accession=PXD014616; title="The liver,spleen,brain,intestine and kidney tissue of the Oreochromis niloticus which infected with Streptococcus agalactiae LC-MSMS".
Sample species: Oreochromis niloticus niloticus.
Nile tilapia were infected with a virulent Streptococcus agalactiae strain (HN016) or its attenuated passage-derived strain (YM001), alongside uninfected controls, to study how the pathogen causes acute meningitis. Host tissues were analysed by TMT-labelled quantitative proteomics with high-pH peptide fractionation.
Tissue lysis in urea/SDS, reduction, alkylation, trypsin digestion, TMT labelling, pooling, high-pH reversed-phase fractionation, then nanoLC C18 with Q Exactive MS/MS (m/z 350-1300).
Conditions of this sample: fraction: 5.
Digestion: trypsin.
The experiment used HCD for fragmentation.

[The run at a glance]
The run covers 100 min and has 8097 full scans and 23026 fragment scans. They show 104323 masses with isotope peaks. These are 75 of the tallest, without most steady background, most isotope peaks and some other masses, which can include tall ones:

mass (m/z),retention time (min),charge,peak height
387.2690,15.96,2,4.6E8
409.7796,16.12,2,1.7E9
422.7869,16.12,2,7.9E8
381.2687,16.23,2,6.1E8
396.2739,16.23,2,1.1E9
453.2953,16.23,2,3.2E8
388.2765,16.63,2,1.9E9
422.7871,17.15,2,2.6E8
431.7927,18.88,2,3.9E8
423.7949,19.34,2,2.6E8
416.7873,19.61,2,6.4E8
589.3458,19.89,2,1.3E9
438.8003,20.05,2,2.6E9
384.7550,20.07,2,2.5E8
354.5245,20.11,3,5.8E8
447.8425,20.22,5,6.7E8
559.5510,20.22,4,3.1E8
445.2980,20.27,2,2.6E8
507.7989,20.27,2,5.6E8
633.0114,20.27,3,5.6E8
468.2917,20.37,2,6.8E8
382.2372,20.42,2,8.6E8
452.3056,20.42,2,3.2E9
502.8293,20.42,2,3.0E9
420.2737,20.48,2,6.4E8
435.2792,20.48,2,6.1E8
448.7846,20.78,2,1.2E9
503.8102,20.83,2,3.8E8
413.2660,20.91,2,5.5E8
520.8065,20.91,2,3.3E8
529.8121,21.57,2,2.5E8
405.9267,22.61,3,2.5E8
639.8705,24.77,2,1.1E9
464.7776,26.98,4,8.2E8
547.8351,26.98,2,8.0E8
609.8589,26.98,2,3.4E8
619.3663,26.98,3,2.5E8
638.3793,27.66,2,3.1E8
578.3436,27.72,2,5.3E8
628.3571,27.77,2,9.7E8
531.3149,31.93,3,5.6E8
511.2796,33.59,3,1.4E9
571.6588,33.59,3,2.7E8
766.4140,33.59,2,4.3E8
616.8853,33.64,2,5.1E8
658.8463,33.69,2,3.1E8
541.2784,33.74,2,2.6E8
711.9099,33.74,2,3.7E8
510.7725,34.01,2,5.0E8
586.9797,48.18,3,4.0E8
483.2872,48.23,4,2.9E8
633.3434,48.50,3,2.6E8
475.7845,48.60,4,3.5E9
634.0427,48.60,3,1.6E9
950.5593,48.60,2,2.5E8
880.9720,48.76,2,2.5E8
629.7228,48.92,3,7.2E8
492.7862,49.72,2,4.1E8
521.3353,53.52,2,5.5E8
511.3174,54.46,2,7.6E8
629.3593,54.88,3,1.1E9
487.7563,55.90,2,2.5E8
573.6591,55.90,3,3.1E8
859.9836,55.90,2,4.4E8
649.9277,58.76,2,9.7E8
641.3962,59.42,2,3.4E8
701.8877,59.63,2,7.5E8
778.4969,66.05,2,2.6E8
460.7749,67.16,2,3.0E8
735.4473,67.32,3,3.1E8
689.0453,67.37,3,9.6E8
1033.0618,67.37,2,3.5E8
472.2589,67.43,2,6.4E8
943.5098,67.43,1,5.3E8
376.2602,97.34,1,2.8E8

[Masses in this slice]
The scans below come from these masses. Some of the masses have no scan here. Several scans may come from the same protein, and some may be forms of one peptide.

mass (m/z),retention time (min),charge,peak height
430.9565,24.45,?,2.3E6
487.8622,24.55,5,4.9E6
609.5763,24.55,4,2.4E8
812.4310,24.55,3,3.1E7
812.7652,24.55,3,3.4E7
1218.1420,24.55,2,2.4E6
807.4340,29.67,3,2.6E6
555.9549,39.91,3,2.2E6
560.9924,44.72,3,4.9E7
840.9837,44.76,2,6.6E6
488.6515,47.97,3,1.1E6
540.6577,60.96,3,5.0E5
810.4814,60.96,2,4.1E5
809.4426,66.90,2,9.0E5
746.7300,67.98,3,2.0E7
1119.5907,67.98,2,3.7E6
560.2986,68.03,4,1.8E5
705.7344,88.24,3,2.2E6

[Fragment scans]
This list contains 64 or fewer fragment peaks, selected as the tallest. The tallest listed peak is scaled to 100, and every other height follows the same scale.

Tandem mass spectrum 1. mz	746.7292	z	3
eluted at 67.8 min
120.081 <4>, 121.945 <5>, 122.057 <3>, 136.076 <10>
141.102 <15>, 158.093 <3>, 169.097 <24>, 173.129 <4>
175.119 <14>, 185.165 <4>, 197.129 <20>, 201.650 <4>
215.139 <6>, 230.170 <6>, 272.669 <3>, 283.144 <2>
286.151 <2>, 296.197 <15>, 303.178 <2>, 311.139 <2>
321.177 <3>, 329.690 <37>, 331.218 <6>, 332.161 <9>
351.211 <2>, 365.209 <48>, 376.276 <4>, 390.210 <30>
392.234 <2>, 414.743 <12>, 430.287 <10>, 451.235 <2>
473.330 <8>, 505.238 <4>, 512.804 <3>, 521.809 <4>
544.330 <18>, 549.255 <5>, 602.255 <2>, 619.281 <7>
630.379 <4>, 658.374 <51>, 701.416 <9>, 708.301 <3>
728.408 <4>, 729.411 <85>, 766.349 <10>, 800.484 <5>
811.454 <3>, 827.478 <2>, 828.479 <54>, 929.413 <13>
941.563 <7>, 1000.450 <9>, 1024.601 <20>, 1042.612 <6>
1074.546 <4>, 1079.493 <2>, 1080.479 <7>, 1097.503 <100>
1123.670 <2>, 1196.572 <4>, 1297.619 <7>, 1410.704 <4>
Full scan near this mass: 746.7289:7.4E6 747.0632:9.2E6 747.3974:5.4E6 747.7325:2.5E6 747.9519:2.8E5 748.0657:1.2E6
Peptide: [TMT6plex]-TVNNAVITVPAYFNDSQR 99%
Assigned peaks:
m/z 175.119: y1
m/z 303.178: y2
m/z 390.210: y3
m/z 505.238: y4
m/z 619.281: y5
m/z 766.349: y6
m/z 929.413: y7
m/z 1000.450: y8
m/z 1097.503: y9
m/z 549.255: y9++
m/z 1196.572: y10
m/z 1297.619: y11
m/z 1410.704: y12
m/z 331.218: b1
m/z 430.287: b2
m/z 544.330: b3
m/z 658.374: b4
m/z 729.411: b5
m/z 828.479: b6
m/z 941.563: b7
m/z 1042.612: b8
m/z 158.093: y1-NH3
m/z 286.151: y2-NH3
m/z 602.255: y5-NH3
m/z 1079.493: y9-H2O
m/z 1080.479: y9-NH3
m/z 811.454: b6-NH3
m/z 1024.601: b8-H2O
m/z 1123.670: b9-H2O
m/z 630.379: a4
m/z 701.416: a5
m/z 800.484: a6
m/z 141.102: int(PA-CO)
m/z 169.097: int(PA)
m/z 197.129: int(VP)
m/z 215.139: int(IT)
m/z 283.144: int(YF-CO)
m/z 311.139: int(YF)
m/z 332.161: int(PAY)
m/z 708.301: int(PAYFND)
m/z 120.081: F immonium
m/z 136.076: Y immonium
m/z 230.170: tag ion

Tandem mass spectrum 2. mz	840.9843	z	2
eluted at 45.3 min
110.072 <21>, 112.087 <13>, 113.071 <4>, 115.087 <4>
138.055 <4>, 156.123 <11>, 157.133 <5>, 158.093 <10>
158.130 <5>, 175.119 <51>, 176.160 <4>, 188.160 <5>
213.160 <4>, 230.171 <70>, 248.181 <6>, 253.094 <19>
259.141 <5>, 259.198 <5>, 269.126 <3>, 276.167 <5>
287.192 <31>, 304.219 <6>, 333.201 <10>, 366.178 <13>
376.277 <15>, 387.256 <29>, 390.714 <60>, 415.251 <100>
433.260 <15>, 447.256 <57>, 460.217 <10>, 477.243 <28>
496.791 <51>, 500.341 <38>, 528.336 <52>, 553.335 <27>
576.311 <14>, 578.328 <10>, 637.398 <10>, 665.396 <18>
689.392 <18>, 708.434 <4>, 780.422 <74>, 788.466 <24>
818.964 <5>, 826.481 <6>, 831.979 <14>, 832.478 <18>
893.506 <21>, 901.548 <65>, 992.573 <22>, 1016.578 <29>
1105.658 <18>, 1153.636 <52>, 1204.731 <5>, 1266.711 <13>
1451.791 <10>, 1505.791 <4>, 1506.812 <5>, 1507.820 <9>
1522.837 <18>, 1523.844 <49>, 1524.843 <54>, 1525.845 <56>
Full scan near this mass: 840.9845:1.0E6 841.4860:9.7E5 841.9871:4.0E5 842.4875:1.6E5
Peptide: [TMT6plex]-GQIHDIVLVGGSTR 99%
Assigned peaks:
m/z 175.119: y1
m/z 276.167: y2
m/z 477.243: y5
m/z 576.311: y6
m/z 689.392: y7
m/z 788.466: y8
m/z 901.548: y9
m/z 1016.578: y10
m/z 1153.636: y11
m/z 1266.711: y12
m/z 287.192: b1
m/z 415.251: b2
m/z 528.336: b3
m/z 665.396: b4
m/z 780.422: b5
m/z 893.506: b6
m/z 992.573: b7
m/z 496.791: b7++
m/z 1105.658: b8
m/z 553.335: b8++
m/z 1204.731: b9
m/z 158.093: y1-NH3
m/z 259.141: y2-NH3
m/z 460.217: y5-NH3
m/z 259.198: a1
m/z 387.256: a2
m/z 500.341: a3
m/z 637.398: a4
m/z 831.979: parent-H2O++
m/z 832.478: parent-NH3++
m/z 213.160: int(IV)
m/z 253.094: int(HD)
m/z 366.178: int(IHD)
m/z 110.072: H immonium
m/z 112.087: R-NH3 immonium
m/z 230.171: tag ion

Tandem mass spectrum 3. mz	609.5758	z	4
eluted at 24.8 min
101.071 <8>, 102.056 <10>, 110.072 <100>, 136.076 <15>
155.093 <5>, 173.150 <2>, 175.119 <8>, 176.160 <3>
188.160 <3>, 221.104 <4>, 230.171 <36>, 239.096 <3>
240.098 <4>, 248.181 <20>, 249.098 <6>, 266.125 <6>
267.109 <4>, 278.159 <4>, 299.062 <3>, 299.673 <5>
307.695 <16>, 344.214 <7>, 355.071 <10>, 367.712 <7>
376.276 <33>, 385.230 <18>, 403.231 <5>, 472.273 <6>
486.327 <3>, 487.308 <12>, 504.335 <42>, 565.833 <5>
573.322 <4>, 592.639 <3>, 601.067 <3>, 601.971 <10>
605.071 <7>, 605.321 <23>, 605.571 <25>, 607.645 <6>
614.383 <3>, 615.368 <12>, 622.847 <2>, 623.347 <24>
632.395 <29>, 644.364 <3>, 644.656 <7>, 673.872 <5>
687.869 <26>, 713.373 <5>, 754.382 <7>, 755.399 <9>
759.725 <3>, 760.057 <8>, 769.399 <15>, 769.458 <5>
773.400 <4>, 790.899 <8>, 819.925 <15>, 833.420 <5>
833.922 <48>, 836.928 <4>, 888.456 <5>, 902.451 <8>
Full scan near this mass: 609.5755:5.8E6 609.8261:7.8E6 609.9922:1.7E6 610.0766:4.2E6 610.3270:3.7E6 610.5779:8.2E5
Peptide: [TMT6plex]-NQTAEK[TMT6plex]DEYEHQQK[TMT6plex] 99%
Assigned peaks:
m/z 376.276: y1
m/z 504.335: y2
m/z 632.395: y3
m/z 769.458: y4
m/z 385.230: y4++
m/z 344.214: b1
m/z 472.273: b2
m/z 573.322: b3
m/z 644.364: b4
m/z 773.400: b5
m/z 565.833: b6++
m/z 623.347: b7++
m/z 687.869: b8++
m/z 769.399: b9++
m/z 833.922: b10++
m/z 902.451: b11++
m/z 601.971: b11+++
m/z 644.656: b12+++
m/z 486.327: y2-H2O
m/z 487.308: y2-NH3
m/z 614.383: y3-H2O
m/z 615.368: y3-NH3
m/z 605.071: parent-H2O++++
m/z 605.321: parent-NH3++++
m/z 249.098: int(EH-H2O)
m/z 266.125: int(HQ)
m/z 267.109: int(EH)
m/z 101.071: Q immonium
m/z 102.056: E immonium
m/z 110.072: H immonium
m/z 136.076: Y immonium
m/z 230.171: tag ion
m/z 605.571: parent-NH3++++ isotope

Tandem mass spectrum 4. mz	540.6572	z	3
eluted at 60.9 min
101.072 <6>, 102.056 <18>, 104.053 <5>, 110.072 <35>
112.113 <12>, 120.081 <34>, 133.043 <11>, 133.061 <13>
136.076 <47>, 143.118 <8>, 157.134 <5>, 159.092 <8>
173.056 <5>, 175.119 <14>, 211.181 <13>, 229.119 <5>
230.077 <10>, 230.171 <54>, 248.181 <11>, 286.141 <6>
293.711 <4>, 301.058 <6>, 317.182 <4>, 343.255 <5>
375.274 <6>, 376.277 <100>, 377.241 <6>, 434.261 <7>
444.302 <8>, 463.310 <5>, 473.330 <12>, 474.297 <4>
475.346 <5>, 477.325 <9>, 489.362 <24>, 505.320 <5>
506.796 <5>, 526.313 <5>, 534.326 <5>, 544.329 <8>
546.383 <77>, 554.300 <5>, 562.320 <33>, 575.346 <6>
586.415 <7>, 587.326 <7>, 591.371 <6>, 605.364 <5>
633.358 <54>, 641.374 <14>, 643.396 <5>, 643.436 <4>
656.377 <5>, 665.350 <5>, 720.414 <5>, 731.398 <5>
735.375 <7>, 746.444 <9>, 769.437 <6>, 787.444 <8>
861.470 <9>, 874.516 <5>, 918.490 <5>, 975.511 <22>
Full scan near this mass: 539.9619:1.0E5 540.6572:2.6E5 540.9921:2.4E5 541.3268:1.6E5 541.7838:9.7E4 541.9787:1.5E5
Peptide: [TMT6plex]-FGQAIDGGVGIK[TMT6plex] 99%
Assigned peaks:
m/z 376.277: y1
m/z 489.362: y2
m/z 546.383: y3
m/z 874.516: y7
m/z 377.241: b1
m/z 434.261: b2
m/z 562.320: b3
m/z 633.358: b4
m/z 746.444: b5
m/z 861.470: b6
m/z 918.490: b7
m/z 975.511: b8
m/z 534.326: a3
m/z 605.364: a4
m/z 173.056: int(DG)
m/z 229.119: int(ID)
m/z 230.077: int(DGG)
m/z 286.141: int(IDG)
m/z 101.072: Q immonium
m/z 120.081: F immonium
m/z 230.171: tag ion

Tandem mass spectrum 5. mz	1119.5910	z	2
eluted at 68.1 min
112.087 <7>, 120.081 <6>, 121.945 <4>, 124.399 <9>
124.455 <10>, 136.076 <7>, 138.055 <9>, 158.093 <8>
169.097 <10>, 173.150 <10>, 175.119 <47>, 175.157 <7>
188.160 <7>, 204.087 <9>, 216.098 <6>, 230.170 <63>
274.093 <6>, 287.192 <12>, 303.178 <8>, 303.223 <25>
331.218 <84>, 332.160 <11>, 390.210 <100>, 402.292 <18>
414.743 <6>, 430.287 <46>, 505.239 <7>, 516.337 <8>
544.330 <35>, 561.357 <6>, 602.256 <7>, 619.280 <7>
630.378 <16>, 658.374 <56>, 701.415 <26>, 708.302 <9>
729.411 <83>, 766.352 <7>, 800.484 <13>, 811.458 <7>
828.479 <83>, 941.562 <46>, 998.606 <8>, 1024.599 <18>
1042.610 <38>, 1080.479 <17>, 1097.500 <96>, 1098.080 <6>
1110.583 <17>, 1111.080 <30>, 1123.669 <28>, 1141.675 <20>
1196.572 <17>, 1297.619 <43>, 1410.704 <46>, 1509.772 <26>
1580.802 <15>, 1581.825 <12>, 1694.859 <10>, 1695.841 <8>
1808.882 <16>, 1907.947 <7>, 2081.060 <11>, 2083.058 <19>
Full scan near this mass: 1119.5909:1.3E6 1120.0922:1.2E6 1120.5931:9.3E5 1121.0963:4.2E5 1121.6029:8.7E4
The same neutral mass as scan 1, at another charge and at about the same time. Recurring here: scan 1's y3, y4, y5, y6, y9, y10, y11 and y12.
Peptide: [TMT6plex]-TVNNAVITVPAYFNDSQR 99%
Assigned peaks:
m/z 175.119: y1
m/z 303.178: y2
m/z 390.210: y3
m/z 505.239: y4
m/z 619.280: y5
m/z 766.352: y6
m/z 1097.500: y9
m/z 1196.572: y10
m/z 1297.619: y11
m/z 1410.704: y12
m/z 1509.772: y13
m/z 1580.802: y14
m/z 1694.859: y15
m/z 1808.882: y16
m/z 331.218: b1
m/z 430.287: b2
m/z 544.330: b3
m/z 658.374: b4
m/z 729.411: b5
m/z 828.479: b6
m/z 941.562: b7
m/z 1042.610: b8
m/z 1141.675: b9
m/z 158.093: y1-NH3
m/z 602.256: y5-NH3
m/z 1080.479: y9-NH3
m/z 811.458: b6-NH3
m/z 1024.599: b8-H2O
m/z 1123.669: b9-H2O
m/z 303.223: a1
m/z 402.292: a2
m/z 516.337: a3
m/z 630.378: a4
m/z 701.415: a5
m/z 800.484: a6
m/z 1110.583: parent-H2O++
m/z 1111.080: parent-NH3++
m/z 169.097: int(PA)
m/z 216.098: int(SQ)
m/z 332.160: int(PAY)
m/z 708.302: int(PAYFND)
m/z 112.087: R-NH3 immonium
m/z 120.081: F immonium
m/z 136.076: Y immonium
m/z 230.170: tag ion

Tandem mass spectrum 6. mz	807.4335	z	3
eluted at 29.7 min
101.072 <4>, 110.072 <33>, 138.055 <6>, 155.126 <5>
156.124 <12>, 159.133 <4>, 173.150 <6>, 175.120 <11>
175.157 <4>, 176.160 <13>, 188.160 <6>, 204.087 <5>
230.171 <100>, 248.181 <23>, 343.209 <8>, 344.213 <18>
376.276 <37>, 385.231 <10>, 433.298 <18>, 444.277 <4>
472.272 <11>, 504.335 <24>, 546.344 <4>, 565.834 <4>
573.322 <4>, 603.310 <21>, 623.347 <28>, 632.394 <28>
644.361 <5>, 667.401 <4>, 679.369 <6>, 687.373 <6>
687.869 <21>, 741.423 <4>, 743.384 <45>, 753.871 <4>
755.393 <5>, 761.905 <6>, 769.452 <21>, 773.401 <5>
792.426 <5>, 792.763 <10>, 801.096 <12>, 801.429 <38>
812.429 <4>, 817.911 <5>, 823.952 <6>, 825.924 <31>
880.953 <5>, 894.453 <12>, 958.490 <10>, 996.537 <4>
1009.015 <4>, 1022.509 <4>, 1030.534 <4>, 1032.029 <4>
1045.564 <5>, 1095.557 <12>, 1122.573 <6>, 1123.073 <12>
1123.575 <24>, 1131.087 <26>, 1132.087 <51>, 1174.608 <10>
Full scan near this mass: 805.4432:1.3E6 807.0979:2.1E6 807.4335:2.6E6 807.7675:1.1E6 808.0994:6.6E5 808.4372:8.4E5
Peptide: [TMT6plex]-NQTAEK[TMT6plex]DEFEHQQK[TMT6plex] selected as M+1 99%
Assigned peaks:
m/z 376.276: y1
m/z 504.335: y2
m/z 632.394: y3
m/z 769.452: y4
m/z 385.231: y4++
m/z 1045.564: y6
m/z 1174.608: y7
m/z 823.952: y9++
m/z 344.213: b1
m/z 472.272: b2
m/z 573.322: b3
m/z 644.361: b4
m/z 773.401: b5
m/z 565.834: b6++
m/z 623.347: b7++
m/z 687.869: b8++
m/z 825.924: b10++
m/z 894.453: b11++
m/z 958.490: b12++
m/z 1022.509: b13++
m/z 755.393: b5-H2O
m/z 444.277: a2
m/z 801.096: parent-H2O+++
m/z 801.429: parent-NH3+++
m/z 101.072: Q immonium
m/z 110.072: H immonium
m/z 230.171: tag ion

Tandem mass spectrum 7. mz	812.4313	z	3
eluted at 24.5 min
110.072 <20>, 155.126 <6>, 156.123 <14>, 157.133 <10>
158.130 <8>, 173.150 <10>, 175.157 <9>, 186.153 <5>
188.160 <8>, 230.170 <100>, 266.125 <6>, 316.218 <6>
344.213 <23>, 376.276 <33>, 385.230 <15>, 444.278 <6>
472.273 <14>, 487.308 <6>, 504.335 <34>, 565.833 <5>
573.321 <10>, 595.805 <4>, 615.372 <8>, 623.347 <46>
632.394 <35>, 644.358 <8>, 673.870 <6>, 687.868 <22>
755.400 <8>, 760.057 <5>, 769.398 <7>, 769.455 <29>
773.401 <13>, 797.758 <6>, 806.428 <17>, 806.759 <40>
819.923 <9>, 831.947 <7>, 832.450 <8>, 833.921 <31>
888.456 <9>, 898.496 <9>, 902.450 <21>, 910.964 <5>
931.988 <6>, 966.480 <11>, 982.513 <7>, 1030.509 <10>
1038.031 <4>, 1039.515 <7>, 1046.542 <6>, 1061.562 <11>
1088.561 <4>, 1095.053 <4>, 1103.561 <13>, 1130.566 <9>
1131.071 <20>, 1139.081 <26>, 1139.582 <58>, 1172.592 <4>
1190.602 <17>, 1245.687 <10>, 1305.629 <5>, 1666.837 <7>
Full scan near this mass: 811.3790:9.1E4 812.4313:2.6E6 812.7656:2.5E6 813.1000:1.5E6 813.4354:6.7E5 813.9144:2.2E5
The same neutral mass as scan 3, in a different charge state and at about the same time. Shared peaks include scan 3's b9++, b10++, b11++, y1, y2, y3, y4 and y4++.
Peptide: [TMT6plex]-NQTAEK[TMT6plex]DEYEHQQK[TMT6plex] 99%
Assigned peaks:
m/z 376.276: y1
m/z 504.335: y2
m/z 632.394: y3
m/z 769.455: y4
m/z 385.230: y4++
m/z 898.496: y5
m/z 1061.562: y6
m/z 1190.602: y7
m/z 595.805: y7++
m/z 1305.629: y8
m/z 831.947: y9++
m/z 931.988: y11++
m/z 982.513: y12++
m/z 1046.542: y13++
m/z 344.213: b1
m/z 472.273: b2
m/z 573.321: b3
m/z 644.358: b4
m/z 773.401: b5
m/z 565.833: b6++
m/z 1245.687: b7
m/z 623.347: b7++
m/z 687.868: b8++
m/z 769.398: b9++
m/z 1666.837: b10
m/z 833.921: b10++
m/z 902.450: b11++
m/z 966.480: b12++
m/z 1030.509: b13++
m/z 487.308: y2-NH3
m/z 615.372: y3-NH3
m/z 1172.592: y7-H2O
m/z 1038.031: y13-NH3++
m/z 316.218: a1
m/z 444.278: a2
m/z 806.428: parent-H2O+++
m/z 806.759: parent-NH3+++
m/z 266.125: int(HQ)
m/z 110.072: H immonium
m/z 230.170: tag ion
m/z 832.450: y9++ isotope

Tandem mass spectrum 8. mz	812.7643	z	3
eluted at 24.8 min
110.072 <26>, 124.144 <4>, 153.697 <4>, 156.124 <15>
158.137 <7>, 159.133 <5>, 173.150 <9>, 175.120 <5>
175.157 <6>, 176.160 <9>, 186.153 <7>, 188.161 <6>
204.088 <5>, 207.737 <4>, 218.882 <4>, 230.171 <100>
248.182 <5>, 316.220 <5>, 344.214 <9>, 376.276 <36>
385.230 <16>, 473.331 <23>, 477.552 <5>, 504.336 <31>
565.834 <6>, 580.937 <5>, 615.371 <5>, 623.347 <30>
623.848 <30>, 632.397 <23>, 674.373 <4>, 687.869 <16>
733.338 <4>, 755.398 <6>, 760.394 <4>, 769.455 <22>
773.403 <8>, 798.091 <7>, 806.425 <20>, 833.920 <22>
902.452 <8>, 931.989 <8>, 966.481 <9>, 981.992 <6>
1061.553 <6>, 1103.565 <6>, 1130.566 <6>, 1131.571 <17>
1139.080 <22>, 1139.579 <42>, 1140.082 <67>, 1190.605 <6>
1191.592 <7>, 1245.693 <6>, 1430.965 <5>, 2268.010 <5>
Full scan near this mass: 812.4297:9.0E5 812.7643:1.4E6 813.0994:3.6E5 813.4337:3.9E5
Peptide: [TMT6plex]-NQTAEK[TMT6plex]DEYEHQQK[TMT6plex] selected as M+1 99%
Assigned peaks:
m/z 376.276: y1
m/z 504.336: y2
m/z 632.397: y3
m/z 769.455: y4
m/z 385.230: y4++
m/z 1061.553: y6
m/z 1190.605: y7
m/z 931.989: y11++
m/z 344.214: b1
m/z 773.403: b5
m/z 565.834: b6++
m/z 1245.693: b7
m/z 623.347: b7++
m/z 687.869: b8++
m/z 833.920: b10++
m/z 902.452: b11++
m/z 966.481: b12++
m/z 615.371: y3-NH3
m/z 760.394: b9-H2O++
m/z 316.220: a1
m/z 806.425: parent-H2O+++
m/z 110.072: H immonium
m/z 230.171: tag ion
m/z 623.848: b7++ isotope

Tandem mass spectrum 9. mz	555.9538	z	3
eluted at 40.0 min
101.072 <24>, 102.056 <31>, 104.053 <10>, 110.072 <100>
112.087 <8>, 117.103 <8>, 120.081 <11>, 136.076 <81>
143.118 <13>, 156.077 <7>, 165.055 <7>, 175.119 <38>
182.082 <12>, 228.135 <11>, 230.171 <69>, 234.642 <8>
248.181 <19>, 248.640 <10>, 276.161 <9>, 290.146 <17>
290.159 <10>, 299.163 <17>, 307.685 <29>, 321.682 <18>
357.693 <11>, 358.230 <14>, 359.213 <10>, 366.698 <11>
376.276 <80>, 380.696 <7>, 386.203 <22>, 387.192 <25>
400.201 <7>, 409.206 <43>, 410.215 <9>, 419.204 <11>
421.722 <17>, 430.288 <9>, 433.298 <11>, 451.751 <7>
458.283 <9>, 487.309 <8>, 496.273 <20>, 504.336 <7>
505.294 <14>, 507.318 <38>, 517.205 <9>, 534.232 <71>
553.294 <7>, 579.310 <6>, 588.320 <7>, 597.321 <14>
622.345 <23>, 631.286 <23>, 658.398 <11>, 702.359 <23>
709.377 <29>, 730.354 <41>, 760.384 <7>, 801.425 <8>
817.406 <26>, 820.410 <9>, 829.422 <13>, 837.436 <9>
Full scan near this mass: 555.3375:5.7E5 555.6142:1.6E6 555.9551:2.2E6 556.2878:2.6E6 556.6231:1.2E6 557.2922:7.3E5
Peptide: RFDDPVVQSDMK[TMT6plex] 99%
Assigned peaks:
m/z 376.276: y1
m/z 507.318: y2
m/z 622.345: y3
m/z 709.377: y4
m/z 837.436: y5
m/z 419.204: b3
m/z 534.232: b4
m/z 631.286: b5
m/z 730.354: b6
m/z 829.422: b7
m/z 820.410: y5-NH3
m/z 410.215: y5-H2O++
m/z 517.205: b4-NH3
m/z 702.359: a6
m/z 801.425: a7
m/z 101.072: Q immonium
m/z 104.053: M immonium
m/z 112.087: R-NH3 immonium
m/z 120.081: F immonium
m/z 230.171: tag ion

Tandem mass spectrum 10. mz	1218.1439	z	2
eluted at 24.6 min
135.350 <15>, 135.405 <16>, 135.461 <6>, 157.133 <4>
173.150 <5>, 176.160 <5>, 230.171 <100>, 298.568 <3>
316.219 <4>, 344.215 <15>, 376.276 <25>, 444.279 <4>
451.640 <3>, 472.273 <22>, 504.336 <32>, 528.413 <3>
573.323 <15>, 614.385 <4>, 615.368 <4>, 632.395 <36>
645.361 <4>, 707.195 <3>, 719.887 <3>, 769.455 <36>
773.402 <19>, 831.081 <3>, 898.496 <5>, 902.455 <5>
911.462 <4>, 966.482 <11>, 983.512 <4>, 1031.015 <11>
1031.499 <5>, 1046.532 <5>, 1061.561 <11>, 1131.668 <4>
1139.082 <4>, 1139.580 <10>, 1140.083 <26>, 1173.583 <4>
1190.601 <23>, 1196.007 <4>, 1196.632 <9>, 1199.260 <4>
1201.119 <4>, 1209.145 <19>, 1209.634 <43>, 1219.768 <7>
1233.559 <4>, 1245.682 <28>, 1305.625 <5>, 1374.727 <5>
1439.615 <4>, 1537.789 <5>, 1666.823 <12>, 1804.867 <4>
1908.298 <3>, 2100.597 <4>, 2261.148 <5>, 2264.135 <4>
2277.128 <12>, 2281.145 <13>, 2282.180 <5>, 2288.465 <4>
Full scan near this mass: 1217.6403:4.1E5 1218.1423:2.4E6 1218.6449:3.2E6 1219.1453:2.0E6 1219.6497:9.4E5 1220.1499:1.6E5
The same neutral mass as scan 3, at another charge and at about the same time. Shared peaks include scan 3's b2, b3, b5, b11++, y1, y2, y3 and y4.
Peptide: [TMT6plex]-NQTAEK[TMT6plex]DEYEHQQK[TMT6plex] 99%
Assigned peaks:
m/z 376.276: y1
m/z 504.336: y2
m/z 632.395: y3
m/z 769.455: y4
m/z 898.496: y5
m/z 1061.561: y6
m/z 1190.601: y7
m/z 1305.625: y8
m/z 1046.532: y13++
m/z 344.215: b1
m/z 472.273: b2
m/z 573.323: b3
m/z 773.402: b5
m/z 1245.682: b7
m/z 1374.727: b8
m/z 1537.789: b9
m/z 1666.823: b10
m/z 902.455: b11++
m/z 966.482: b12++
m/z 614.385: y3-H2O
m/z 615.368: y3-NH3
m/z 1173.583: y7-NH3
m/z 316.219: a1
m/z 444.279: a2
m/z 1209.145: parent-H2O++
m/z 1209.634: parent-NH3++
m/z 230.171: tag ion

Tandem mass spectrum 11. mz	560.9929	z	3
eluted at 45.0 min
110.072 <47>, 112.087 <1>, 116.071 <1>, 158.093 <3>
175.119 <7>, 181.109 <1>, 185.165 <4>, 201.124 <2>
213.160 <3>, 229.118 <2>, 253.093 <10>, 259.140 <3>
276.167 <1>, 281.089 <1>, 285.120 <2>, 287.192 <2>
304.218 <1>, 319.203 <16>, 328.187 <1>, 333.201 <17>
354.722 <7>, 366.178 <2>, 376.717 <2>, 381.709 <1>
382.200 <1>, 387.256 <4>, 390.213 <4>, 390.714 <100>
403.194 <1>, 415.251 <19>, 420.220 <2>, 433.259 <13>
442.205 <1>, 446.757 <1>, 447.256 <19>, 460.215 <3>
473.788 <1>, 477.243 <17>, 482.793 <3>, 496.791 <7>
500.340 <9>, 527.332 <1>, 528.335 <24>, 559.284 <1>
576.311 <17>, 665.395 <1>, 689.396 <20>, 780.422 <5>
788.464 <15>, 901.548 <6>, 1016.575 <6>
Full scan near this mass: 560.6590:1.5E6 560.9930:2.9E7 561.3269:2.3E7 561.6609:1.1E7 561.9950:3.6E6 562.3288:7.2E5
The same neutral mass as scan 2, in a different charge state and at about the same time. Recurring here: scan 2's y1, y2, y5, y6, y7, y8, y9 and y10.
Peptide: [TMT6plex]-GQIHDIVLVGGSTR 99%
Assigned peaks:
m/z 175.119: y1
m/z 276.167: y2
m/z 420.220: y4
m/z 477.243: y5
m/z 576.311: y6
m/z 689.396: y7
m/z 788.464: y8
m/z 901.548: y9
m/z 1016.575: y10
m/z 287.192: b1
m/z 415.251: b2
m/z 528.335: b3
m/z 665.395: b4
m/z 333.201: b4++
m/z 780.422: b5
m/z 390.714: b5++
m/z 447.256: b6++
m/z 496.791: b7++
m/z 158.093: y1-NH3
m/z 259.140: y2-NH3
m/z 403.194: y4-NH3
m/z 460.215: y5-NH3
m/z 559.284: y6-NH3
m/z 381.709: b5-H2O++
m/z 382.200: b5-NH3++
m/z 387.256: a2
m/z 500.340: a3
m/z 185.165: int(IV-CO)
m/z 201.124: int(DI-CO)
m/z 213.160: int(IV)
m/z 229.118: int(DI)
m/z 253.093: int(HD)
m/z 328.187: int(DIV)
m/z 366.178: int(IHD)
m/z 110.072: H immonium
m/z 112.087: R-NH3 immonium

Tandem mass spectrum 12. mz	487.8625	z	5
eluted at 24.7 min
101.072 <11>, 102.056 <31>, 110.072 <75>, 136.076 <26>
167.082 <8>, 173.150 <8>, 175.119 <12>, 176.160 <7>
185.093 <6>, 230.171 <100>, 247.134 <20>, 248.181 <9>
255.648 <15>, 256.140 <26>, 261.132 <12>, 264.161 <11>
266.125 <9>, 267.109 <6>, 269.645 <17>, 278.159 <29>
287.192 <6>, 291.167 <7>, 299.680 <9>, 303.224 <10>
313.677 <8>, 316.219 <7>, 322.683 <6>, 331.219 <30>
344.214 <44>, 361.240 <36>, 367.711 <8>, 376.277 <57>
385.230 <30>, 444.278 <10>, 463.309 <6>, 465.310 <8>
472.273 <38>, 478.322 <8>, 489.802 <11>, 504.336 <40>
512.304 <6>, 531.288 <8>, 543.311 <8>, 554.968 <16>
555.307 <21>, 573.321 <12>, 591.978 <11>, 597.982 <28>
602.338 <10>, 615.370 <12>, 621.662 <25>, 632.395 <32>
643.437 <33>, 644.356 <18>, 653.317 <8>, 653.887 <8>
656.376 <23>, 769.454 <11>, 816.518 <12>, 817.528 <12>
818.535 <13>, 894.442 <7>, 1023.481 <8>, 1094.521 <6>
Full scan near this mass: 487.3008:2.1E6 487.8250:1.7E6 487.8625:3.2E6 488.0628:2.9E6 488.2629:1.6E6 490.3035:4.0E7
The same neutral mass as scan 3, at another charge and at about the same time. Shared peaks include scan 3's b2, b3, b4, y1, y2, y3, y4 and y4++.
Peptide: [TMT6plex]-NQTAEK[TMT6plex]DEYEHQQK[TMT6plex] 99%
Assigned peaks:
m/z 376.277: y1
m/z 504.336: y2
m/z 632.395: y3
m/z 769.454: y4
m/z 385.230: y4++
m/z 531.288: y6++
m/z 653.317: y8++
m/z 554.968: y9+++
m/z 597.982: y10+++
m/z 621.662: y11+++
m/z 344.214: b1
m/z 472.273: b2
m/z 573.321: b3
m/z 644.356: b4
m/z 615.370: y3-NH3
m/z 555.307: b3-H2O
m/z 316.219: a1
m/z 444.278: a2
m/z 266.125: int(HQ)
m/z 267.109: int(EH)
m/z 602.338: int(EK[TMT6plex]D)
m/z 101.072: Q immonium
m/z 102.056: E immonium
m/z 110.072: H immonium
m/z 136.076: Y immonium
m/z 230.171: tag ion

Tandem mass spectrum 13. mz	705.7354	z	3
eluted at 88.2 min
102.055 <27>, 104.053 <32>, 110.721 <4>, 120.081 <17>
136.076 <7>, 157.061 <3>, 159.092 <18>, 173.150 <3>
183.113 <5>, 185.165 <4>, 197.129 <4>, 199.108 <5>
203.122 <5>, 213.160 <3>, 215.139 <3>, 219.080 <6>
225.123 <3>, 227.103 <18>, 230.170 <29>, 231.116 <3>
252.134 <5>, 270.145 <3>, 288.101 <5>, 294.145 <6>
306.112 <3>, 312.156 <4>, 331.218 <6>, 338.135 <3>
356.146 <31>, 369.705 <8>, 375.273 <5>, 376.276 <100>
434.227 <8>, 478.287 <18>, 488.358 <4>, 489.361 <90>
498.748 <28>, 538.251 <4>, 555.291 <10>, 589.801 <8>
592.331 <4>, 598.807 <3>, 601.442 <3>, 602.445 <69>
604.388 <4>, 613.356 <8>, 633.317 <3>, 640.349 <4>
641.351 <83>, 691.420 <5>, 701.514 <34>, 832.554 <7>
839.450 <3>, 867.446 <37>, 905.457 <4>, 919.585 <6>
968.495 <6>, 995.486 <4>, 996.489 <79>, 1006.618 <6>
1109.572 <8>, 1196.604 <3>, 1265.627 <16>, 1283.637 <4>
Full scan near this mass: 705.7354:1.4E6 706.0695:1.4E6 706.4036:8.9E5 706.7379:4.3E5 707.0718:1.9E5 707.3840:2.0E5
Peptide: [TMT6plex]-TFYPEEISSMVLLK[TMT6plex] 99%
Assigned peaks:
m/z 376.276: y1
m/z 489.361: y2
m/z 602.445: y3
m/z 701.514: y4
m/z 832.554: y5
m/z 919.585: y6
m/z 1006.618: y7
m/z 331.218: b1
m/z 478.287: b2
m/z 641.351: b3
m/z 867.446: b5
m/z 996.489: b6
m/z 1109.572: b7
m/z 1196.604: b8
m/z 1283.637: b9
m/z 1265.627: b9-H2O
m/z 613.356: a3
m/z 839.450: a5
m/z 968.495: a6
m/z 185.165: int(VL-CO)
m/z 199.108: int(PE-CO)
m/z 203.122: int(MV-CO)
m/z 213.160: int(VL)
m/z 219.080: int(SM)
m/z 227.103: int(PE)
m/z 231.116: int(MV)
m/z 288.101: int(SSM-H2O)
m/z 306.112: int(SSM)
m/z 338.135: int(PEE-H2O)
m/z 356.146: int(PEE)
m/z 102.055: E immonium
m/z 104.053: M immonium
m/z 120.081: F immonium
m/z 136.076: Y immonium
m/z 230.170: tag ion

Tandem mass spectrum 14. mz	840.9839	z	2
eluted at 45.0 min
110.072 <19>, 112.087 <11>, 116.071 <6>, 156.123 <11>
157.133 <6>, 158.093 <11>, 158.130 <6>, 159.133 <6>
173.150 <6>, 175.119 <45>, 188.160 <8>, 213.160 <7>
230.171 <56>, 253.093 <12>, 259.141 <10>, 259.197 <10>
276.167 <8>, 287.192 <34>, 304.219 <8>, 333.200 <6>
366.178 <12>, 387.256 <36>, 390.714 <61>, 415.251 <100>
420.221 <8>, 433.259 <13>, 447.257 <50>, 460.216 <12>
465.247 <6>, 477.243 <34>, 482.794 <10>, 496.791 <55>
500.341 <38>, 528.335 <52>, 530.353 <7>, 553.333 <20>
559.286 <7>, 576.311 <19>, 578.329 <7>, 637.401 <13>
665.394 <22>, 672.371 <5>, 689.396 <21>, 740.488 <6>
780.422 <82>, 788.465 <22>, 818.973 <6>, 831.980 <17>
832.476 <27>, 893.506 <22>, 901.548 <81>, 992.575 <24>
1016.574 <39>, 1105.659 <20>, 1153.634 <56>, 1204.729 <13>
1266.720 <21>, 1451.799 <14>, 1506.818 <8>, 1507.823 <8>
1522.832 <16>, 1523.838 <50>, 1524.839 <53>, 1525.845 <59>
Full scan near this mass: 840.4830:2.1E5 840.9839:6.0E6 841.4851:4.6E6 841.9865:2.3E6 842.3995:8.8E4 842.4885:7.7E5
Same precursor as scan 2 and at about the same time. Shared peaks include scan 2's y5, y6, y7, y8, y9, y10, y11 and y12.
Peptide: [TMT6plex]-GQIHDIVLVGGSTR 99%
Assigned peaks:
m/z 175.119: y1
m/z 276.167: y2
m/z 420.221: y4
m/z 477.243: y5
m/z 576.311: y6
m/z 689.396: y7
m/z 788.465: y8
m/z 901.548: y9
m/z 1016.574: y10
m/z 1153.634: y11
m/z 1266.720: y12
m/z 287.192: b1
m/z 415.251: b2
m/z 528.335: b3
m/z 665.394: b4
m/z 780.422: b5
m/z 893.506: b6
m/z 992.575: b7
m/z 496.791: b7++
m/z 1105.659: b8
m/z 553.333: b8++
m/z 1204.729: b9
m/z 158.093: y1-NH3
m/z 259.141: y2-NH3
m/z 460.216: y5-NH3
m/z 559.286: y6-NH3
m/z 672.371: y7-NH3
m/z 259.197: a1
m/z 387.256: a2
m/z 500.341: a3
m/z 637.401: a4
m/z 831.980: parent-H2O++
m/z 832.476: parent-NH3++
m/z 213.160: int(IV)
m/z 253.093: int(HD)
m/z 366.178: int(IHD)
m/z 465.247: int(HDIV)
m/z 110.072: H immonium
m/z 112.087: R-NH3 immonium
m/z 230.171: tag ion

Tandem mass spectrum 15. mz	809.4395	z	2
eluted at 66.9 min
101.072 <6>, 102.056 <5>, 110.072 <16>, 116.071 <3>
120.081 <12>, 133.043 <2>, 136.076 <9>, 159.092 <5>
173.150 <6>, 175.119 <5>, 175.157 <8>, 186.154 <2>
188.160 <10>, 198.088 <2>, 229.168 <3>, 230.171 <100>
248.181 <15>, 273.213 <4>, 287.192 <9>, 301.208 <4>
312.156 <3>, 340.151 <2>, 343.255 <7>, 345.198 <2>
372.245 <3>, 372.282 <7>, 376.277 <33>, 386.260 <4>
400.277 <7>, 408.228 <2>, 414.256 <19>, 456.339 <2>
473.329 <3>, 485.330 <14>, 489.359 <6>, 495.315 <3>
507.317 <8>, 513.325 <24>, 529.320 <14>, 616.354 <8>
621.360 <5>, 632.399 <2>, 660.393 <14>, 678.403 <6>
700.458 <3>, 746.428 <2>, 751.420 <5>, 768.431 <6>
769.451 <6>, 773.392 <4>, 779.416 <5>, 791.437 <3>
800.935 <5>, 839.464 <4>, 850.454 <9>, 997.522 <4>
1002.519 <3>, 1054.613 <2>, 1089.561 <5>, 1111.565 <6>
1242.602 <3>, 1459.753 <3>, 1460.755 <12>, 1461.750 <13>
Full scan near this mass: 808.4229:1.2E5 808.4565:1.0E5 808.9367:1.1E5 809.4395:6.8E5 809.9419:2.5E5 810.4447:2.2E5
Peptide: [TMT6plex]-GLESYAFNMK[TMT6plex] 99%
Assigned peaks:
m/z 376.277: y1
m/z 507.317: y2
m/z 621.360: y3
m/z 768.431: y4
m/z 839.464: y5
m/z 1089.561: y7
m/z 287.192: b1
m/z 400.277: b2
m/z 529.320: b3
m/z 616.354: b4
m/z 779.416: b5
m/z 850.454: b6
m/z 997.522: b7
m/z 1111.565: b8
m/z 1242.602: b9
m/z 372.282: a2
m/z 751.420: a5
m/z 800.935: parent-NH3++
m/z 102.056: E immonium
m/z 120.081: F immonium
m/z 136.076: Y immonium
m/z 230.171: tag ion

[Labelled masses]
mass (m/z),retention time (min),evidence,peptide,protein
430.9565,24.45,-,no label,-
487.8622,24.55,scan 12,[TMT6plex]-NQTAEK[TMT6plex]DEYEHQQK[TMT6plex],HSPA8
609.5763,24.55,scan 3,[TMT6plex]-NQTAEK[TMT6plex]DEYEHQQK[TMT6plex],HSPA8
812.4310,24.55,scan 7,[TMT6plex]-NQTAEK[TMT6plex]DEYEHQQK[TMT6plex],HSPA8
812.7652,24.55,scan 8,[TMT6plex]-NQTAEK[TMT6plex]DEYEHQQK[TMT6plex] selected as M+1,HSPA8
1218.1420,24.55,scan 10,[TMT6plex]-NQTAEK[TMT6plex]DEYEHQQK[TMT6plex],HSPA8
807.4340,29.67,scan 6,[TMT6plex]-NQTAEK[TMT6plex]DEFEHQQK[TMT6plex] selected as M+1,a variant or close relative of HSPA8
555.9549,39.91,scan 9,RFDDPVVQSDMK[TMT6plex],HSPA8
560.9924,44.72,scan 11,[TMT6plex]-GQIHDIVLVGGSTR,HSPA8
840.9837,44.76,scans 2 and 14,[TMT6plex]-GQIHDIVLVGGSTR,HSPA8
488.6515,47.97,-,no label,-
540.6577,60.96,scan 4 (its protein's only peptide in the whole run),[TMT6plex]-FGQAIDGGVGIK[TMT6plex],Integrin alpha-L (I3J5F1) (rests on one peptide)
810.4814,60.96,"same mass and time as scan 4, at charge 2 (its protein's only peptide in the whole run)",[TMT6plex]-FGQAIDGGVGIK[TMT6plex],Integrin alpha-L (I3J5F1) (rests on one peptide)
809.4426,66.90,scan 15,[TMT6plex]-GLESYAFNMK[TMT6plex],HSPA8
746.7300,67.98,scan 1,[TMT6plex]-TVNNAVITVPAYFNDSQR,HSPA8
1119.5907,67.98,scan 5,[TMT6plex]-TVNNAVITVPAYFNDSQR,HSPA8
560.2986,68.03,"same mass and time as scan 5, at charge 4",[TMT6plex]-TVNNAVITVPAYFNDSQR,HSPA8
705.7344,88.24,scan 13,[TMT6plex]-TFYPEEISSMVLLK[TMT6plex],a variant or close relative of HSPA8

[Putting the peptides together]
- Scans 1, 2, 3, 5, 6, 7, 8, 9, 10, 11, 12, 13, 14 and 15: 7 peptides of Heat shock protein 8 (HSPA8, I3JAU8) or of its close relatives.